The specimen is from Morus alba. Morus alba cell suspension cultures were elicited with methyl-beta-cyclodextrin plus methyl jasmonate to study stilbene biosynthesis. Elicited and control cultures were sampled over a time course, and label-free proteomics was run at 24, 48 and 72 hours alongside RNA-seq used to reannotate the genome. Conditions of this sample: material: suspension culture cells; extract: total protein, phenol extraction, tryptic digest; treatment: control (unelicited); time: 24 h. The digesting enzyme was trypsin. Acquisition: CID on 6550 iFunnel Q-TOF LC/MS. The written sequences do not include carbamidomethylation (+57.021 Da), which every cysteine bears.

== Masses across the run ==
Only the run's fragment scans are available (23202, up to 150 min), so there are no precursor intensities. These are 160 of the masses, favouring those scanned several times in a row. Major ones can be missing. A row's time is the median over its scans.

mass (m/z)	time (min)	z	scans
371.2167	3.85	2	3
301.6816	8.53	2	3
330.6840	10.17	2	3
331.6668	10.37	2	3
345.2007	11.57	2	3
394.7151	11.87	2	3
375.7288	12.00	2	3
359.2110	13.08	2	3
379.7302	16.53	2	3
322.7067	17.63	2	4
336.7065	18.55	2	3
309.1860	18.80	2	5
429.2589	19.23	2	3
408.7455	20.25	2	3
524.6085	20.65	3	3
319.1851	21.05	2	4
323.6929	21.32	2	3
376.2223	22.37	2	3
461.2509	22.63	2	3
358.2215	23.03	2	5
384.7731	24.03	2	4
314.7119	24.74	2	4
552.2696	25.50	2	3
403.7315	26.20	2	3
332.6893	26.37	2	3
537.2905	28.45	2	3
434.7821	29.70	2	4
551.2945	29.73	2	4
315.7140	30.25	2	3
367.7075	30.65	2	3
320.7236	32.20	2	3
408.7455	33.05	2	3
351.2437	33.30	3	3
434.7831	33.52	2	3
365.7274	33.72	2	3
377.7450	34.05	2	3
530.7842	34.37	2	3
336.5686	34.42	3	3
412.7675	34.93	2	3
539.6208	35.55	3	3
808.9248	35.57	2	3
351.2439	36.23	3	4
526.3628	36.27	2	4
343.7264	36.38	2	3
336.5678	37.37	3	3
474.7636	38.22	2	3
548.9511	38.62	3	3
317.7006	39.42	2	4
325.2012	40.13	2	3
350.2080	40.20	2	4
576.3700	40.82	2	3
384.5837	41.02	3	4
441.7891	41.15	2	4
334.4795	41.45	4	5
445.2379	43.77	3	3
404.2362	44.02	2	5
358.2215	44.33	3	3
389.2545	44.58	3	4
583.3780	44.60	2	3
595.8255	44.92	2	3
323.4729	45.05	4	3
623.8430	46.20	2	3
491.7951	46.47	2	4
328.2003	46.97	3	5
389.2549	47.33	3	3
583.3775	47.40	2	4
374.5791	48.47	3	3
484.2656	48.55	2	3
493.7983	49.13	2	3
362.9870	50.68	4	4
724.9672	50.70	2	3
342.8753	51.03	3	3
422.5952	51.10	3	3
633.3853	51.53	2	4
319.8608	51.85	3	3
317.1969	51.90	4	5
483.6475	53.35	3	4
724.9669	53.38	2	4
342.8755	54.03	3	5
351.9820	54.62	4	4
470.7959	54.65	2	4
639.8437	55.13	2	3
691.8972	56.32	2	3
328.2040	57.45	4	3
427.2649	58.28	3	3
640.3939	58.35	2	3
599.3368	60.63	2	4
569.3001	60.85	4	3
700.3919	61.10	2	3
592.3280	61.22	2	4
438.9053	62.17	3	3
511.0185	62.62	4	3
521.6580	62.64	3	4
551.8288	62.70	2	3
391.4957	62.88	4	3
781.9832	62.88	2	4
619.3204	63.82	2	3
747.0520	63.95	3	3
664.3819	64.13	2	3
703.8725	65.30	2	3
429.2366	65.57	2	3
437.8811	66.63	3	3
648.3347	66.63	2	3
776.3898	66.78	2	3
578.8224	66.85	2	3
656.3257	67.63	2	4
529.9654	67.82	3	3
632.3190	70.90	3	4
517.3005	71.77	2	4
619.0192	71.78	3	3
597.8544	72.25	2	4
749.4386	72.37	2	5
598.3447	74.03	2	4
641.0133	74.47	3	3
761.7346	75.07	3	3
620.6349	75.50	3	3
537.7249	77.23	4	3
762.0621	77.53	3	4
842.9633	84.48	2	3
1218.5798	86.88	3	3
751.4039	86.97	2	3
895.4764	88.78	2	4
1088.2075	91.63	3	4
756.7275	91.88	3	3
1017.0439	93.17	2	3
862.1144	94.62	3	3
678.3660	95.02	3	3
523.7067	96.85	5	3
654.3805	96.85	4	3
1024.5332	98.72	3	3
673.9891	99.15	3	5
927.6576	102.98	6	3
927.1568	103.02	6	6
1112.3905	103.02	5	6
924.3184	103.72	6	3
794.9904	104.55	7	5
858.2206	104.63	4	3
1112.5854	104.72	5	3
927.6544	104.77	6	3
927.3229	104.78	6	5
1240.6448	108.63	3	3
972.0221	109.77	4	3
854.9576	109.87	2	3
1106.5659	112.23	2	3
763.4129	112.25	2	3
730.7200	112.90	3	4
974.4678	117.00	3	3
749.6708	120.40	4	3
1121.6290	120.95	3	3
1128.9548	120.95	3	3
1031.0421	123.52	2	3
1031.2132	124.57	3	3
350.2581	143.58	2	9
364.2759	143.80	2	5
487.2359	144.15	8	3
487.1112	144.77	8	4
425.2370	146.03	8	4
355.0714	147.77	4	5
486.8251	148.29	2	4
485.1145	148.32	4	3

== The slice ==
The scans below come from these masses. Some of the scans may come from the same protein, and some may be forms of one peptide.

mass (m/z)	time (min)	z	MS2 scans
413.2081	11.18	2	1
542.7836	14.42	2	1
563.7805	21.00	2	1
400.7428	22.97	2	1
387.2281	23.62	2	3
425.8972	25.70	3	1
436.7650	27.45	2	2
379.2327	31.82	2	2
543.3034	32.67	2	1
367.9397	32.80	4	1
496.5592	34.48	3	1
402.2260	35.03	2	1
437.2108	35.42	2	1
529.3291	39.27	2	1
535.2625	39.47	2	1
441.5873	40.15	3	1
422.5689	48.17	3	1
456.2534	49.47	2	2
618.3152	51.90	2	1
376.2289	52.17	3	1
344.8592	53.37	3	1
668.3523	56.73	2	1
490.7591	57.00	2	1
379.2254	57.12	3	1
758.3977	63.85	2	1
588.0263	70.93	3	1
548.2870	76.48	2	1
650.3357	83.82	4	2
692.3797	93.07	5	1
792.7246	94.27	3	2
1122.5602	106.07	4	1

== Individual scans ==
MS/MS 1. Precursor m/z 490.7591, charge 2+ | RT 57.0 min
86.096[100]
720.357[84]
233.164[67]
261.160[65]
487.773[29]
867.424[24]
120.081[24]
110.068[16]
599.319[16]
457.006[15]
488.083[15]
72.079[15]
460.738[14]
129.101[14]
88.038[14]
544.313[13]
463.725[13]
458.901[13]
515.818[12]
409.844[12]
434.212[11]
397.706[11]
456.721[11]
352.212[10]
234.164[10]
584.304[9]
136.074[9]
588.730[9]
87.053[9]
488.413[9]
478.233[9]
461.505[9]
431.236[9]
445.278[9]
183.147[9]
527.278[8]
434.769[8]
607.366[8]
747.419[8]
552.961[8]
Identified fragments: {"86.096": "imm. L/I", "120.081": "imm. F", "129.101": "y1-H2O", "233.164": "a2", "261.160": "b2", "434.212": "y7++", "478.233": "y4", "720.357": "y6", "867.424": "y7"}
Top candidate: LFELMAEK
Conf.: very likely, 90%

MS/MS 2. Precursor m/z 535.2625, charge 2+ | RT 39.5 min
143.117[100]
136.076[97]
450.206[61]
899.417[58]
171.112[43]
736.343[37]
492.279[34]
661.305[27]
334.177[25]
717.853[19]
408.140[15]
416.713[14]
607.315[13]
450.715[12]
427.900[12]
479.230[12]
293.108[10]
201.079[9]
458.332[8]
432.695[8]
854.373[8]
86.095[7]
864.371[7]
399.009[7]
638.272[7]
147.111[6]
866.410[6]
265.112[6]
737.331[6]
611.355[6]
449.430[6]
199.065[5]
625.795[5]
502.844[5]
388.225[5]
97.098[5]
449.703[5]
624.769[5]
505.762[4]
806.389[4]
Identified fragments: {"86.095": "imm. L/I", "136.076": "imm. Y", "143.117": "a2", "147.111": "y1", "171.112": "b2", "334.177": "b3", "408.140": "int. YED", "450.206": "y7++", "492.279": "y4", "607.315": "y5", "736.343": "y6", "899.417": "y7"}
Top candidate: GIYEDPTFK
Conf.: near certain, 98%

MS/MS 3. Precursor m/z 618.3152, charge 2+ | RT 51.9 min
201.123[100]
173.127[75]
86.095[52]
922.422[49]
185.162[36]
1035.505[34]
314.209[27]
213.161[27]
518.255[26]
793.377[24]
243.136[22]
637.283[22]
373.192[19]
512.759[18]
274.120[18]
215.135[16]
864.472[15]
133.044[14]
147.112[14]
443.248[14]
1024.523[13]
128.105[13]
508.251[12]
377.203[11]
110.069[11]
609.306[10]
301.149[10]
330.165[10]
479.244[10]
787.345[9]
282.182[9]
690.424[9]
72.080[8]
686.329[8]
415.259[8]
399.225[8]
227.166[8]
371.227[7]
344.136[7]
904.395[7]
Identified fragments: {"72.080": "imm. V", "86.095": "imm. L/I", "147.112": "y1", "173.127": "a2", "201.123": "b2", "243.136": "int. LE", "314.209": "b3", "377.203": "y3", "399.225": "int. LEGV", "443.248": "b4", "508.251": "y4", "518.255": "y9++", "609.306": "prec-H2O++", "637.283": "y5", "793.377": "y7", "904.395": "y8-H2O", "922.422": "y8", "1035.505": "y9"}
Top candidate: SLLEGVEMTEK
Conf.: near certain, 99%

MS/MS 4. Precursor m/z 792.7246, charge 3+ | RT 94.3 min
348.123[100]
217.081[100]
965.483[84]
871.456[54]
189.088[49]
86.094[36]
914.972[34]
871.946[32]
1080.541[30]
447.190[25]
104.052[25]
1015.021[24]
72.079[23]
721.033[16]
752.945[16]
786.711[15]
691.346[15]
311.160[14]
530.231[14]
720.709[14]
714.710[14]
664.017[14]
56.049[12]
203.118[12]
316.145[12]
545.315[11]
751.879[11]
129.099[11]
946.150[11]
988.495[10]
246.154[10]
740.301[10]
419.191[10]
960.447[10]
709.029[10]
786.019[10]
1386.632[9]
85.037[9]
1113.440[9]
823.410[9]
Identified fragments: {"72.079": "imm. V", "86.094": "imm. L/I", "104.052": "imm. M", "189.088": "a2", "217.081": "b2", "246.154": "y2", "348.123": "b3", "447.190": "b4", "530.231": "b5-H2O", "545.315": "y4", "786.711": "prec-H2O+++", "823.410": "y6", "871.456": "y14++", "914.972": "y15++", "965.483": "y16++", "1015.021": "y17++", "1080.541": "y18++"}
Top candidate: SEMVTSPSLEEIIHYDLWAR
Conf.: very likely, 90%

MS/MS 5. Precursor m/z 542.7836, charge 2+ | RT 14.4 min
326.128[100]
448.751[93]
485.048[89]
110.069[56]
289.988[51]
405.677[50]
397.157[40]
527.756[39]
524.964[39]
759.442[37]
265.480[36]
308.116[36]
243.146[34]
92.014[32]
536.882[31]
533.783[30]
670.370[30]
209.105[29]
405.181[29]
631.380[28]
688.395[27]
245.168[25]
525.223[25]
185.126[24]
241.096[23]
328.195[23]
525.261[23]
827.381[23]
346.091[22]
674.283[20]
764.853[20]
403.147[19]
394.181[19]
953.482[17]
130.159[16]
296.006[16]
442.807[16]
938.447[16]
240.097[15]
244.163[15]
Identified fragments: {"110.069": "imm. H", "243.146": "y3-H2O", "308.116": "b3-H2O", "326.128": "b3", "448.751": "y10++", "525.223": "b6", "533.783": "prec-H2O++", "631.380": "y7", "688.395": "y8", "759.442": "y9", "938.447": "b11"}
Top candidate: MGHAGAIVSGGK
Conf.: near certain, 99%

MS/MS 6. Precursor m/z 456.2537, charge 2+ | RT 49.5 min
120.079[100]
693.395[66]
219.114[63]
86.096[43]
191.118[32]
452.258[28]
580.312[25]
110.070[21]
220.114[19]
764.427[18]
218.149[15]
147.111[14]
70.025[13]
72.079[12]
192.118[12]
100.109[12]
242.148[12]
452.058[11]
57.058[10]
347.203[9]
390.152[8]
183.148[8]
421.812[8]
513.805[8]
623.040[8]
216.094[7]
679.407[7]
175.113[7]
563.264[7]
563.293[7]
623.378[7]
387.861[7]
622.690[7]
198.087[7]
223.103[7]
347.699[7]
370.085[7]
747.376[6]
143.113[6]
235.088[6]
Identified fragments: {"86.096": "imm. L/I", "120.079": "imm. F", "147.111": "y1", "191.118": "a2", "218.149": "y2", "219.114": "b2", "220.114": "b2 M+1", "347.203": "y6++", "452.258": "y4", "563.293": "y5-NH3", "580.312": "y5", "693.395": "y6", "747.376": "b7-H2O", "764.427": "y7"}
Top candidate: FAIQSFAK
Conf.: near certain, 99%

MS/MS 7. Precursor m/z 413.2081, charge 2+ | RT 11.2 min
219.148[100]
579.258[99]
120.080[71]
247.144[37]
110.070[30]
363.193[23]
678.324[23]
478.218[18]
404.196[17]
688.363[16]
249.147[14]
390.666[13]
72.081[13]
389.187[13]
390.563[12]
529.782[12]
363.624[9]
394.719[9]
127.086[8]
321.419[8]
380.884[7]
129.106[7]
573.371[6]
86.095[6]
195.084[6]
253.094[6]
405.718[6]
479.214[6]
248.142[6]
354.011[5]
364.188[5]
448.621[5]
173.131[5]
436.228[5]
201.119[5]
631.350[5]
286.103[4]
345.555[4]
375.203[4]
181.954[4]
Identified fragments: {"72.081": "imm. V", "120.080": "imm. F", "219.148": "a2", "247.144": "b2", "363.193": "y3", "404.196": "prec-H2O++", "579.258": "y5", "678.324": "y6"}
Top candidate: FVSEESK
Conf.: toss-up, 55%

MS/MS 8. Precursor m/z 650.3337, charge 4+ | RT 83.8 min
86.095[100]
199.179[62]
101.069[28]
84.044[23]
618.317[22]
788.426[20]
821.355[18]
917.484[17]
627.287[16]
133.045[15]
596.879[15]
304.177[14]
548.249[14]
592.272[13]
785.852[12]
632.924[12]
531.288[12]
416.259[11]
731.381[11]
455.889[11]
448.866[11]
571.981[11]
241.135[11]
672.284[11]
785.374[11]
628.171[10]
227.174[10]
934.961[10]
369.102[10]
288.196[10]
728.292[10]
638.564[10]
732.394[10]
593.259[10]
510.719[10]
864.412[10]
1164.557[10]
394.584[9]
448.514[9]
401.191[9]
Identified fragments: {"84.044": "imm. E-H2O", "86.095": "imm. L/I", "101.069": "imm. Q", "199.179": "a2", "227.174": "b2", "416.259": "y4", "531.288": "y5", "618.317": "y6", "785.374": "b14++", "788.426": "y8"}
Top candidate: ILPADSEHSAIFQCIQGLSDGALR
Conf.: very likely, 90%

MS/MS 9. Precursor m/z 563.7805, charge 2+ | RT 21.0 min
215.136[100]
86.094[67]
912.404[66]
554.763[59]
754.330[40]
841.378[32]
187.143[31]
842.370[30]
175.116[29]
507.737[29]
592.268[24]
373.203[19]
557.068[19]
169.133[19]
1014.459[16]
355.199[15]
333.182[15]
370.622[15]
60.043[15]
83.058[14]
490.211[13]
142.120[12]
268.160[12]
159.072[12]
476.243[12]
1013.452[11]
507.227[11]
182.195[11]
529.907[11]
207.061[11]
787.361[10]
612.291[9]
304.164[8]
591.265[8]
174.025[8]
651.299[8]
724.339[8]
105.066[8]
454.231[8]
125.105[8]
Identified fragments: {"60.043": "imm. S", "86.094": "imm. L/I", "175.116": "y1", "187.143": "a2", "215.136": "b2", "268.160": "b3-H2O", "304.164": "y2", "355.199": "b4-H2O", "373.203": "b4", "476.243": "y4", "507.227": "y9++", "554.763": "prec-H2O++", "591.265": "y5", "651.299": "b6", "754.330": "y6", "841.378": "y7", "912.404": "y8", "1013.452": "y9"}
Top candidate: LTASYDTAER
Conf.: very likely, 90%

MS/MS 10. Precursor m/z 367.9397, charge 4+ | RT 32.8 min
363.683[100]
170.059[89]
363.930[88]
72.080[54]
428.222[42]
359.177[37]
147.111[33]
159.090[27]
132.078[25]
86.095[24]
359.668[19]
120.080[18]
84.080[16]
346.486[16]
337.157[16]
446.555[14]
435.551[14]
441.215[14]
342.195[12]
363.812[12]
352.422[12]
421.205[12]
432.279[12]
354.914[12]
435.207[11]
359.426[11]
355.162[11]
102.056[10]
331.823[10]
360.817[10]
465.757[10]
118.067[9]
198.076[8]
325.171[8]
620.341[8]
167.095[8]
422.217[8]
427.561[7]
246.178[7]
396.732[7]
Identified fragments: {"72.080": "imm. V", "84.080": "imm. K-NH3", "120.080": "imm. F", "147.111": "y1", "159.090": "imm. W", "246.178": "y2", "342.195": "y6++", "346.486": "b8+++", "363.683": "prec-NH3++++", "428.222": "y11+++", "432.279": "y4"}
Top candidate: WSHEFVNHSVVK
Conf.: very likely, 90%

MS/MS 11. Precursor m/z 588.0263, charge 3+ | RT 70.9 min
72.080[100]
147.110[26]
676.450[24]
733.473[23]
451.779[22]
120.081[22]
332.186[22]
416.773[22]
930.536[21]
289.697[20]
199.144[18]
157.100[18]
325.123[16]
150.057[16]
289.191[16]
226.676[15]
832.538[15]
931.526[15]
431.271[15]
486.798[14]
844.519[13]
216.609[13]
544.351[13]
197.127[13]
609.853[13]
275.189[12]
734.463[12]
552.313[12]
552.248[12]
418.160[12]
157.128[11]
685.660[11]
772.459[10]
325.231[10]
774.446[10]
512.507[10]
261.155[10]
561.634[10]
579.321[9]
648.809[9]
Identified fragments: {"72.080": "imm. V", "147.110": "y1", "197.127": "int. PV", "289.191": "b5++", "332.186": "y3", "416.773": "b8++", "451.779": "b9-NH3++", "486.798": "b10-H2O++", "544.351": "y5", "609.853": "b12++", "676.450": "b6", "733.473": "b7", "772.459": "y7", "832.538": "b8", "930.536": "y9"}
Top candidate: LRPIPVGVSADLLVGQK
Conf.: near certain, 99%

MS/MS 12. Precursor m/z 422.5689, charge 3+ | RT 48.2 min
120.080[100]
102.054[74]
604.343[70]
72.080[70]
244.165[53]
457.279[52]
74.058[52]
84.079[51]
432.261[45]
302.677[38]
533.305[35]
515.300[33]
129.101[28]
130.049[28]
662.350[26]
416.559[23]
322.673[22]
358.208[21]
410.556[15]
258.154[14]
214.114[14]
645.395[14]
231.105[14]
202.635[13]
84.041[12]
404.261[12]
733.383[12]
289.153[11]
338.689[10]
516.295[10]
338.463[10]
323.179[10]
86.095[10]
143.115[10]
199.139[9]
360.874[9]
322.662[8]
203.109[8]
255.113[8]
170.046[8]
Identified fragments: {"72.080": "imm. V", "74.058": "imm. T", "102.054": "imm. E", "120.080": "imm. F", "129.101": "y1-H2O", "244.165": "y2", "258.154": "b5-H2O++", "302.677": "y5++", "322.673": "b6-H2O++", "358.208": "y3", "404.261": "a4", "416.559": "prec-H2O+++", "432.261": "b4", "457.279": "y4", "515.300": "b5-H2O", "533.305": "b5", "604.343": "y5", "662.350": "b6", "733.383": "y6"}
Top candidate: KFGVTEFVNPK
Conf.: near certain, 99%

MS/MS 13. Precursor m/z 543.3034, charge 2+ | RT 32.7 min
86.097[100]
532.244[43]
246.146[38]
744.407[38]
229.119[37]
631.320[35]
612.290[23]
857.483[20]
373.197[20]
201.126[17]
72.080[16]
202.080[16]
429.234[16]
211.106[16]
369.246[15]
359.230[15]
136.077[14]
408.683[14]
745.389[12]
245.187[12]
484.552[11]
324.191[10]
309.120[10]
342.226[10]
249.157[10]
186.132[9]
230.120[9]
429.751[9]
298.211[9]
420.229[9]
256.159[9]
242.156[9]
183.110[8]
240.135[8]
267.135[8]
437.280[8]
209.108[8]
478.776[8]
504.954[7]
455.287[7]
Identified fragments: {"72.080": "imm. V", "86.097": "imm. L/I", "201.126": "a2", "211.106": "b2-H2O", "229.119": "b2", "230.120": "b2 M+1", "324.191": "b3-H2O", "437.280": "b4-H2O", "455.287": "b4", "478.776": "y8++", "532.244": "y4", "631.320": "y5", "744.407": "y6", "857.483": "y7"}
Top candidate: EVILVNQDR
Conf.: near certain, 99%

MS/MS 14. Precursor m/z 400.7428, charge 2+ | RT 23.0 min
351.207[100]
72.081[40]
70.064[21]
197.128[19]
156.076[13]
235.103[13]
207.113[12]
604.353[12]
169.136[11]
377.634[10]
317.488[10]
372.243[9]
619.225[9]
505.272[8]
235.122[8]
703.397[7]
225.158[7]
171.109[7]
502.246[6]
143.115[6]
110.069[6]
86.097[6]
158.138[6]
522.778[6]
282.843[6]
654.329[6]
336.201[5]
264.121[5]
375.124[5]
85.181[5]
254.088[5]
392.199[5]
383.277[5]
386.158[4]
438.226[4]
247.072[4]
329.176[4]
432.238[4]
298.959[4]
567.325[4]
Identified fragments: {"70.064": "imm. P", "72.081": "imm. V", "86.097": "imm. L/I", "110.069": "imm. H", "156.076": "y1", "197.128": "b2", "351.207": "y6++", "392.199": "y3", "604.353": "y5"}
Top candidate: VPVLVHH
Conf.: very likely, 85%

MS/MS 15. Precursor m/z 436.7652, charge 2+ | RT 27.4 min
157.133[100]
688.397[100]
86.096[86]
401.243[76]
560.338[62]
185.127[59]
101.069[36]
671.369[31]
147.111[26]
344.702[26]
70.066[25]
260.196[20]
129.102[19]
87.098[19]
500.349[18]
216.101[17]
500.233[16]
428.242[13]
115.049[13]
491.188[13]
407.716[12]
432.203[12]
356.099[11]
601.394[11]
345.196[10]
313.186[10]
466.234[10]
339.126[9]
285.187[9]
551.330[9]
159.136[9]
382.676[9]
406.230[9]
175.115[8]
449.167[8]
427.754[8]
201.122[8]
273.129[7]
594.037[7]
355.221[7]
Identified fragments: {"86.096": "imm. L/I", "87.098": "imm. L/I M+1", "129.102": "y1-H2O", "147.111": "y1", "157.133": "a2", "185.127": "b2", "260.196": "y2", "313.186": "b3", "344.702": "y6++", "401.243": "y7++", "427.754": "prec-H2O++", "560.338": "y5", "671.369": "y6-NH3", "688.397": "y6"}
Top candidate: ALQNSVLK
Conf.: near certain, 99%

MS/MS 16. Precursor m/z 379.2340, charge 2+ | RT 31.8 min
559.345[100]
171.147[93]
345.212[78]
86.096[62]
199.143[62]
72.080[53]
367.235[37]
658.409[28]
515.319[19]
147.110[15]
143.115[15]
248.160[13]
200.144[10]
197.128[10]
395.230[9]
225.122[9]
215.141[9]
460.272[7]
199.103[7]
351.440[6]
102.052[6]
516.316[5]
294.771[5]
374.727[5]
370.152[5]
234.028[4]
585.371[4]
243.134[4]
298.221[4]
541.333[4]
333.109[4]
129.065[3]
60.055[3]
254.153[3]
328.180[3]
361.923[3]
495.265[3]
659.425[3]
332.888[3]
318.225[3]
Identified fragments: {"86.096": "imm. L/I", "129.065": "b2", "147.110": "y1", "248.160": "y2", "345.212": "y3", "516.316": "y4"}
Top candidate: AGLK[+43.0058]PTK
Conf.: very likely, 90%

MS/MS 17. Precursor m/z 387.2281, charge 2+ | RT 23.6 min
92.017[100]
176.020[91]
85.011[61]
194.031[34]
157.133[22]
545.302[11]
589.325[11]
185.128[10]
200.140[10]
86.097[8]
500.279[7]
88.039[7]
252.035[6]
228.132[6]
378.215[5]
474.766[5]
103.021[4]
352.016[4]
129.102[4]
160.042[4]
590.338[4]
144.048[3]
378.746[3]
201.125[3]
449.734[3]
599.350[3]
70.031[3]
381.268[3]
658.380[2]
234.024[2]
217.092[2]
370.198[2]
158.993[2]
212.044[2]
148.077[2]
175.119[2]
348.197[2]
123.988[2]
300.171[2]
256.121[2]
Identified fragments: {"86.097": "imm. L/I", "157.133": "a2", "175.119": "y1", "185.128": "b2", "500.279": "y4-H2O", "589.325": "y5", "599.350": "b6"}
Top candidate: AIATELR
Conf.: long shot, 30%

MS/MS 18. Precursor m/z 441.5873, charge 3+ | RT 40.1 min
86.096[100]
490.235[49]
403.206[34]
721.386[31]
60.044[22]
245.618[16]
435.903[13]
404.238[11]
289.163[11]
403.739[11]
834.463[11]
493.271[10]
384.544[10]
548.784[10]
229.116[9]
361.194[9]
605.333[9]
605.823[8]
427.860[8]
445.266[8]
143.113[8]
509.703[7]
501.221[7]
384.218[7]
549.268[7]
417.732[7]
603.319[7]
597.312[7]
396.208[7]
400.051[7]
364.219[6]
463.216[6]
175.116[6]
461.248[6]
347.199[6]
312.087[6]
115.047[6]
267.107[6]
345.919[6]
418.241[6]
Identified fragments: {"86.096": "imm. L/I", "175.116": "y1", "435.903": "prec-NH3+++", "445.266": "b9++", "548.784": "y11++", "605.333": "y12++"}
Top candidate: IIQHLAAAAAMGR
Conf.: very likely, 90%

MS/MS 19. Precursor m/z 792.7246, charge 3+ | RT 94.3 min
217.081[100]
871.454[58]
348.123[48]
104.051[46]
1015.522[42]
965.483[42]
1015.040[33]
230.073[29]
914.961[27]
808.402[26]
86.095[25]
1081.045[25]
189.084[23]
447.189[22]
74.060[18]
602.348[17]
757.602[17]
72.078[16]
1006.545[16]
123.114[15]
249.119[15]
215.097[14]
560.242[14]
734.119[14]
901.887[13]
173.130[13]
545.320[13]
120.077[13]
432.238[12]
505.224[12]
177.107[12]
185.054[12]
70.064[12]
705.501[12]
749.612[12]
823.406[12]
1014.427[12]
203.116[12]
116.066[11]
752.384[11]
The same precursor as scan 4 and at about the same time. Shared peaks include scan 4's b3, b4, y4, y6, y14++, y15++, y16++ and y17++.
Identified fragments: {"70.064": "imm. P", "72.078": "imm. V", "74.060": "imm. T", "86.095": "imm. L/I", "104.051": "imm. M", "189.084": "a2", "217.081": "b2", "348.123": "b3", "432.238": "y3", "447.189": "b4", "545.320": "y4", "823.406": "y6", "871.454": "y14++", "914.961": "y15++", "965.483": "y16++", "1015.040": "y17++"}
Top candidate: SEMVTSPSLEEIIHYDLWAR
Conf.: very likely, 90%

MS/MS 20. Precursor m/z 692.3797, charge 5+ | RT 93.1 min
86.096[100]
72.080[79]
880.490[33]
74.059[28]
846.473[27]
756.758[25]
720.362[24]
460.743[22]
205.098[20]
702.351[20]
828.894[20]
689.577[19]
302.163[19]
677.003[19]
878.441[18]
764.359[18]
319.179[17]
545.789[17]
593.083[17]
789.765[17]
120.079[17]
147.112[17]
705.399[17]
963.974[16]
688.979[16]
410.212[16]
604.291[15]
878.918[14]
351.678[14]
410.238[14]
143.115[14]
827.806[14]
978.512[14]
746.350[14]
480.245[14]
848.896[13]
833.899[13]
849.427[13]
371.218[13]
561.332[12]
Identified fragments: nothing assigned
Top candidate: unassigned

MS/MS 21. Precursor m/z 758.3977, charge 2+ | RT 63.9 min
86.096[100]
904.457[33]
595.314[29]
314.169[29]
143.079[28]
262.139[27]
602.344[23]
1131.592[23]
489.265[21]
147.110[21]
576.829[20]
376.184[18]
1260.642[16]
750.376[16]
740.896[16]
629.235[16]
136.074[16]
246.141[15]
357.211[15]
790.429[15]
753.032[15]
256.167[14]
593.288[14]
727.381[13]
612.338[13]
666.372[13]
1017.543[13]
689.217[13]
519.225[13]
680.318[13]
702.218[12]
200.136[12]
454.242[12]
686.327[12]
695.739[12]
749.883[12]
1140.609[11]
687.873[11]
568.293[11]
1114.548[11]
Identified fragments: {"86.096": "imm. L/I", "143.079": "b2", "256.167": "b3", "262.139": "y2", "376.184": "y3", "489.265": "y4", "595.314": "b6-NH3", "602.344": "y5", "612.338": "b6", "749.883": "prec-NH3++", "904.457": "y8", "1017.543": "y9", "1114.548": "y10-NH3", "1131.592": "y10", "1140.609": "b11", "1260.642": "y11"}
Top candidate: AAIENLNGMLLNDK
Conf.: near certain, 99%

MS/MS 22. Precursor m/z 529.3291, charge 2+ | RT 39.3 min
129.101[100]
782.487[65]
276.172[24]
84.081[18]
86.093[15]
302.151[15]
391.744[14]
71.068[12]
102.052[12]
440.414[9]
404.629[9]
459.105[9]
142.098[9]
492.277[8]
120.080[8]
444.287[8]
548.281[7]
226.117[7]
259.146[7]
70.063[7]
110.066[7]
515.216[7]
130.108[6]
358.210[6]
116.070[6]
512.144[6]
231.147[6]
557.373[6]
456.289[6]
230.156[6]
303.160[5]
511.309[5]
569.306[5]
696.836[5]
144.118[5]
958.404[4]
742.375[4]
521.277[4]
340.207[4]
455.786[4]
Identified fragments: {"70.063": "imm. P", "84.081": "imm. K-NH3", "86.093": "imm. L/I", "120.080": "imm. F", "259.146": "b2-NH3", "276.172": "b2", "391.744": "y7++", "444.287": "y4", "455.786": "y8++", "557.373": "y5", "782.487": "y7"}
Top candidate: FKPQIVAVR
Conf.: very likely, 90%

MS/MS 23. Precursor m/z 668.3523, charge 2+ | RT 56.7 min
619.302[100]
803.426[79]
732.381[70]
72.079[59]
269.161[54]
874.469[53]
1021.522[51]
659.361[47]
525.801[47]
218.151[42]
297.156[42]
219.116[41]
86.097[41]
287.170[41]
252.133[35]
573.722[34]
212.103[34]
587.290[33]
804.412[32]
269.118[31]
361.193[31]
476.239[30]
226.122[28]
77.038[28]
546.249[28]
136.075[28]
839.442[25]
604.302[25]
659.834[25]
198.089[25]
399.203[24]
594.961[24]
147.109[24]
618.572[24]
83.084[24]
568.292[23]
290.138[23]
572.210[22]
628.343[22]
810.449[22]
Identified fragments: {"72.079": "imm. V", "86.097": "imm. L/I", "147.109": "y1", "198.089": "b3-H2O", "297.156": "b4-H2O", "604.302": "b7", "619.302": "y7", "659.834": "prec-NH3++", "732.381": "y8", "803.426": "y9", "874.469": "y10", "1021.522": "y11"}
Top candidate: AGSVFAALGSDGGVK
Conf.: very likely, 90%

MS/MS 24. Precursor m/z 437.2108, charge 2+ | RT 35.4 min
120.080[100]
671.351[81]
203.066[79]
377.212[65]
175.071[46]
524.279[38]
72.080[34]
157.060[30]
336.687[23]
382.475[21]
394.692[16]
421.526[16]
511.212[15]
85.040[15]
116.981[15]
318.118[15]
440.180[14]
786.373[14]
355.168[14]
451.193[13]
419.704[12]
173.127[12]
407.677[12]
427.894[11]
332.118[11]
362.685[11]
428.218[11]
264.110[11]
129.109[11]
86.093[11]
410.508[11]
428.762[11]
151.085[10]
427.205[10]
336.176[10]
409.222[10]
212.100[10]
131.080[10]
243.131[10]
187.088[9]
Identified fragments: {"120.080": "imm. F", "175.071": "a2", "203.066": "b2", "332.118": "b3-H2O", "336.176": "y5++", "377.212": "y3", "511.212": "int. DFFT", "524.279": "y4", "671.351": "y5", "786.373": "y6"}
Top candidate: SDFFTTR
Conf.: near certain, 98%

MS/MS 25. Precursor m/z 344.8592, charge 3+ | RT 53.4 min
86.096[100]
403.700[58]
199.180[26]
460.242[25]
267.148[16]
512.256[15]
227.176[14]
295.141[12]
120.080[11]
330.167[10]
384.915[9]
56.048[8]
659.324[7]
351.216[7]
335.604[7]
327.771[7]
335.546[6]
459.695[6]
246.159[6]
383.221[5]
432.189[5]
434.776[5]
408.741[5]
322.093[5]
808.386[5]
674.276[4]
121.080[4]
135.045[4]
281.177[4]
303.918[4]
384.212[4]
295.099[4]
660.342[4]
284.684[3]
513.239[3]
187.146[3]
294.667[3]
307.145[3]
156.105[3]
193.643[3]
Identified fragments: {"86.096": "imm. L/I", "120.080": "imm. F", "199.180": "a2", "227.176": "b2", "246.159": "y2", "330.167": "y5++", "383.221": "y3", "403.700": "y6++", "460.242": "y7++", "512.256": "y4", "659.324": "y5"}
Top candidate: LLFFEHAR
Conf.: near certain, 99%

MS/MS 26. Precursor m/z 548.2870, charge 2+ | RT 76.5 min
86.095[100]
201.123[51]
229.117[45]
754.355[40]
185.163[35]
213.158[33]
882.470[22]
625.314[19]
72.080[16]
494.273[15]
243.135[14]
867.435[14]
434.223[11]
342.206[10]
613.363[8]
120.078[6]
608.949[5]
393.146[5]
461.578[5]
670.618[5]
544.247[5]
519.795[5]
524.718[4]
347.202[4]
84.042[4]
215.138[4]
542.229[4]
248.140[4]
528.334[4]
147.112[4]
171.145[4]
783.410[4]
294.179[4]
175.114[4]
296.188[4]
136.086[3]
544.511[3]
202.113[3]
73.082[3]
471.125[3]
Identified fragments: {"86.095": "imm. L/I", "120.078": "imm. F", "201.123": "a2", "215.138": "int. IE-CO", "229.117": "b2", "243.135": "int. IE", "342.206": "b3", "347.202": "y3", "434.223": "y7++", "494.273": "y4", "625.314": "y5", "754.355": "y6", "867.435": "y7"}
Top candidate: DLIEMFTAR
Conf.: toss-up, 60%

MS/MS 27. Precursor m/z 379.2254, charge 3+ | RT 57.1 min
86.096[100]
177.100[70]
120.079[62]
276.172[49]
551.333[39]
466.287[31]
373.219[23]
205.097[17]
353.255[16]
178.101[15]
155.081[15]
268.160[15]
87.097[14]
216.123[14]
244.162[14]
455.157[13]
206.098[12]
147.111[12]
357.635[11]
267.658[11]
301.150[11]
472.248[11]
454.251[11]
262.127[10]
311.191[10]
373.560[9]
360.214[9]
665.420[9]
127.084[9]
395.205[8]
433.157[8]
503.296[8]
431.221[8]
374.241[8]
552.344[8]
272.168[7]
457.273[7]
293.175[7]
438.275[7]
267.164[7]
Identified fragments: {"86.096": "imm. L/I", "120.079": "imm. F", "147.111": "y1", "155.081": "int. GP", "177.100": "a2", "178.101": "a2 M+1", "205.097": "b2", "267.658": "y5-NH3++", "276.172": "y5++", "360.214": "y10+++", "373.219": "prec-H2O+++", "454.251": "b5-H2O", "466.287": "y9++", "472.248": "b5", "551.333": "y5"}
Top candidate: GFGPLLPGHLK
Conf.: likely, 80%

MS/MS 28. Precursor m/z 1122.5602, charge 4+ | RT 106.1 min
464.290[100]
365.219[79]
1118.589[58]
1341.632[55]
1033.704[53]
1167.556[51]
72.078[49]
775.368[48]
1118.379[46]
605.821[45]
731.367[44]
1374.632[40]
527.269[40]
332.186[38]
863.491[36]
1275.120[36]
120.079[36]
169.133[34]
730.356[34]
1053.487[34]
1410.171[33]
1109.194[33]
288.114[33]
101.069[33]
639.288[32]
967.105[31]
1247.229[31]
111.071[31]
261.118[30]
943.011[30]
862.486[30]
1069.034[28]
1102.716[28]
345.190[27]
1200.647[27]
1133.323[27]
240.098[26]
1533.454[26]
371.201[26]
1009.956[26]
Identified fragments: {"120.079": "imm. F", "169.133": "a2", "365.219": "b4", "464.290": "b5", "730.356": "y6", "731.367": "int. PNPWHV", "862.486": "b9", "863.491": "b9 M+1", "1053.487": "y18++"}
Top candidate: VPPAVPGIMFLSGGQSEAEATLNLNAMNQSPNPWHVSFSYAR via the M+2 peak
Conf.: toss-up, 60%

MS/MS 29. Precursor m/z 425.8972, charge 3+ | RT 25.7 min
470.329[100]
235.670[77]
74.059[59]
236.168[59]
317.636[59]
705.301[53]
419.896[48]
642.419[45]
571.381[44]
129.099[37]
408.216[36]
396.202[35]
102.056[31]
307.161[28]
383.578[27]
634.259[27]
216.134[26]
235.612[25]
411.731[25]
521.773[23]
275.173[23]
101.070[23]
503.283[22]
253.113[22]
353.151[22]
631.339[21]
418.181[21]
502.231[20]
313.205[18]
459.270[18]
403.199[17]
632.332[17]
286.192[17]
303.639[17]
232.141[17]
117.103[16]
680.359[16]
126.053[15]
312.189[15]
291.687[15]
Identified fragments: {"74.059": "y1++", "216.134": "b2", "235.670": "y4++", "253.113": "b5++", "286.192": "y5++", "312.189": "int. TPL", "313.205": "y6-NH3++", "317.636": "b6++", "353.151": "b7++", "419.896": "prec-H2O+++", "470.329": "y4", "521.773": "y10-H2O++", "571.381": "y5", "634.259": "b6", "642.419": "y6", "705.301": "b7"}
Top candidate: SKDSSEATPLLK
Conf.: near certain, 99%

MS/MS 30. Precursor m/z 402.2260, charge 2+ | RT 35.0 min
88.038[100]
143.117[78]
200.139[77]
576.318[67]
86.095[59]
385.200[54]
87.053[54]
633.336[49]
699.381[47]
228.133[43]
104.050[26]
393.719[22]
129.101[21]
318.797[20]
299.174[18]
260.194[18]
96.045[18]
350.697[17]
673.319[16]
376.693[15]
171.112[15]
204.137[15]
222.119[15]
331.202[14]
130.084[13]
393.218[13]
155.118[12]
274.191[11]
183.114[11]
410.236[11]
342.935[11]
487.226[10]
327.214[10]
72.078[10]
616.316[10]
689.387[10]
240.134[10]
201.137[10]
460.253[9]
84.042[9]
Identified fragments: {"86.095": "imm. L/I", "104.050": "imm. M", "129.101": "y1-H2O", "130.084": "y1-NH3", "143.117": "a2", "171.112": "b2", "200.139": "a3", "204.137": "y2", "228.133": "b3", "393.218": "prec-H2O++", "393.719": "prec-NH3++", "487.226": "b5", "576.318": "y5", "616.316": "y6-NH3", "633.336": "y6"}
Top candidate: GLGMQLGK
Conf.: very likely, 90%

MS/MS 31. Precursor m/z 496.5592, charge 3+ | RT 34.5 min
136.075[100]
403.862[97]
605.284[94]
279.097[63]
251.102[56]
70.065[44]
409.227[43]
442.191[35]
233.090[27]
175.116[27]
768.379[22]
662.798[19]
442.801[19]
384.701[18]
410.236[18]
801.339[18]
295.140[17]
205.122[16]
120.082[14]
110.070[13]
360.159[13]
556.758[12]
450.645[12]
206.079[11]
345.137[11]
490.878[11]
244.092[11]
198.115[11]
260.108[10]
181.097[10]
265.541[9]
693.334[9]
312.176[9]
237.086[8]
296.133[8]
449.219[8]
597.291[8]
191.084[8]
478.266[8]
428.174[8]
Identified fragments: {"70.065": "imm. P", "110.070": "imm. H", "120.082": "imm. F", "136.075": "imm. Y", "175.116": "y1", "205.122": "y3++", "244.092": "int. NE", "251.102": "a2", "279.097": "b2", "312.176": "y2", "345.137": "int. TNE", "403.862": "y10+++", "409.227": "y3", "428.174": "int. DPTN", "442.191": "int. PTNE", "449.219": "y7++", "490.878": "prec-NH3+++", "556.758": "y9++", "605.284": "y10++", "662.798": "y11++", "768.379": "y6"}
Top candidate: YDPTNEPFDPHR
Conf.: near certain, 99%

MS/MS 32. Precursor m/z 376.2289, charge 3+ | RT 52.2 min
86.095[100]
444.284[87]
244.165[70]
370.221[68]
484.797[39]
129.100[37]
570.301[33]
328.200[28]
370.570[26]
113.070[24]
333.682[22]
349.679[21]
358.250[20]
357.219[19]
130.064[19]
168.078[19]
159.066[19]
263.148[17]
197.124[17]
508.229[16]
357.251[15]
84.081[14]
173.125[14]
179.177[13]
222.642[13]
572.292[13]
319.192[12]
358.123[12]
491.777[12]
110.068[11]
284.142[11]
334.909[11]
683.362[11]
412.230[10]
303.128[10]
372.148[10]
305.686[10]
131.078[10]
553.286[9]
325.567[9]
Identified fragments: {"84.081": "imm. K-NH3", "86.095": "imm. L/I", "222.642": "y4++", "244.165": "y2", "333.682": "b6-NH3++", "357.219": "y9+++", "357.251": "y3", "370.221": "prec-H2O+++", "412.230": "int. KPW", "444.284": "y4", "484.797": "y8++", "553.286": "b5-NH3", "570.301": "b5"}
Top candidate: GTKPWLSLPK
Conf.: very likely, 90%

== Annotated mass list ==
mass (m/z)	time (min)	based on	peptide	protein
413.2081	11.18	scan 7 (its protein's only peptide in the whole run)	FVSEESK (uncertain)	DNA 3'-5' helicase (W9S0R3), if the peptide is right (rests on one peptide)
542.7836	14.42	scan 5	MGHAGAIVSGGK	Succinyl-CoA ligase [ADP-forming] subunit alpha-1 (W9QCQ9)
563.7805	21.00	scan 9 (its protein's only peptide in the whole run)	LTASYDTAER	Maltase (W9RFL8) (rests on one peptide)
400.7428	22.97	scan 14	VPVLVHH	glutathione transferase (W9RGX0)
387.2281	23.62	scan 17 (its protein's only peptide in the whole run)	AIATELR (only a guess)	Exosome complex component (W9SRI6), if the peptide is right (rests on one peptide)
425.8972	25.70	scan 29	SKDSSEATPLLK	Mitochondrial pyruvate carrier (W9R8X9)
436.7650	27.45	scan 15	ALQNSVLK	Fructose-bisphosphate aldolase (W9R2N5)
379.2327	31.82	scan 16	AGLK[+43.0058]PTK	Protease Do-like 1 (W9SPU6)
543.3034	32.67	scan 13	EVILVNQDR	Alpha-galactosidase (W9SAU4)
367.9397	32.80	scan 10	WSHEFVNHSVVK	glutathione transferase (W9RGX0)
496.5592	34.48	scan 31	YDPTNEPFDPHR	Mitochondrial pyruvate carrier (W9R8X9)
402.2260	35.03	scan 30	GLGMQLGK	Coatomer subunit delta (W9SBM6)
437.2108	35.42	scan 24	SDFFTTR	C2 domain-containing protein (W9RCA0)
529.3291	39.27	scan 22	FKPQIVAVR	DXR
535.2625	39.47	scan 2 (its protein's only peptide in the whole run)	GIYEDPTFK	ABC transporter A family member 2 (W9RII8) (rests on one peptide)
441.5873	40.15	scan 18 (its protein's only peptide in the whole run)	IIQHLAAAAAMGR	RING-type E3 ubiquitin transferase (W9R7D9) (rests on one peptide)
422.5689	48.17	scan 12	KFGVTEFVNPK	Alcohol dehydrogenase 1 (W9SL73)
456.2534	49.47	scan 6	FAIQSFAK	Mitochondrial pyruvate carrier (W9R8X9)
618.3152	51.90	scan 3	SLLEGVEMTEK	Mitochondrial pyruvate carrier (W9R8X9)
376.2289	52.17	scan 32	GTKPWLSLPK	40S ribosomal protein S4 (W9QN52)
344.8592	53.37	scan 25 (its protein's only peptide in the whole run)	LLFFEHAR	Mitochondrial import receptor subunit TOM20 (W9SIJ1) (rests on one peptide)
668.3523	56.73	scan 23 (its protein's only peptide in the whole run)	AGSVFAALGSDGGVK	DUF3700 domain-containing protein (W9RJH0) (rests on one peptide)
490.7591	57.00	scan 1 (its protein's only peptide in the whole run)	LFELMAEK	Uridine 5'-monophosphate synthase (W9R0N2) (rests on one peptide)
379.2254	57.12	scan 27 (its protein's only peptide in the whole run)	GFGPLLPGHLK (uncertain)	Ornithine aminotransferase (W9RH73), if the peptide is right (rests on one peptide)
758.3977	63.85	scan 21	AAIENLNGMLLNDK	Polyadenylate-binding protein (W9QTQ3)
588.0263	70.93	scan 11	LRPIPVGVSADLLVGQK	Protease Do-like 1 (W9SPU6)
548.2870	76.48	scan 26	DLIEMFTAR (uncertain)	Putative aminotransferase y4uB (W9RF04), if the peptide is right
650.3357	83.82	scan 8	ILPADSEHSAIFQCIQGLSDGALR	DXR
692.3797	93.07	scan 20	unlabelled	-
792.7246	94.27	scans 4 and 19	SEMVTSPSLEEIIHYDLWAR	DXR
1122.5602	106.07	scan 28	VPPAVPGIMFLSGGQSEAEATLNLNAMNQSPNPWHVSFSYAR via the M+2 peak (uncertain)	-

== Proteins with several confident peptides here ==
- Scans 3, 6, 29 and 31: 4 peptides of Mitochondrial pyruvate carrier (L484_012453, W9R8X9, Morus notabilis). These scans cover residues 274-281, 307-329 and 343-354 of its 405 residues.
- Scans 4, 8, 19 and 22: 3 peptides of 1-deoxy-D-xylulose-5-phosphate reductoisomerase (DXR, A0A1D8KVV4, Morus alba). These scans cover residues 122-130, 219-242 and 435-454 of its 471 residues.
- Scans 10 and 14: 2 peptides of glutathione transferase (L484_023664, W9RGX0, Morus notabilis). These scans cover residues 54-60 and 184-195 of its 217 residues.
- Scans 11 and 16: 2 peptides of Protease Do-like 1 (L484_020508, W9SPU6, Morus notabilis). These scans cover residues 234-250 and 387-393 of its 457 residues.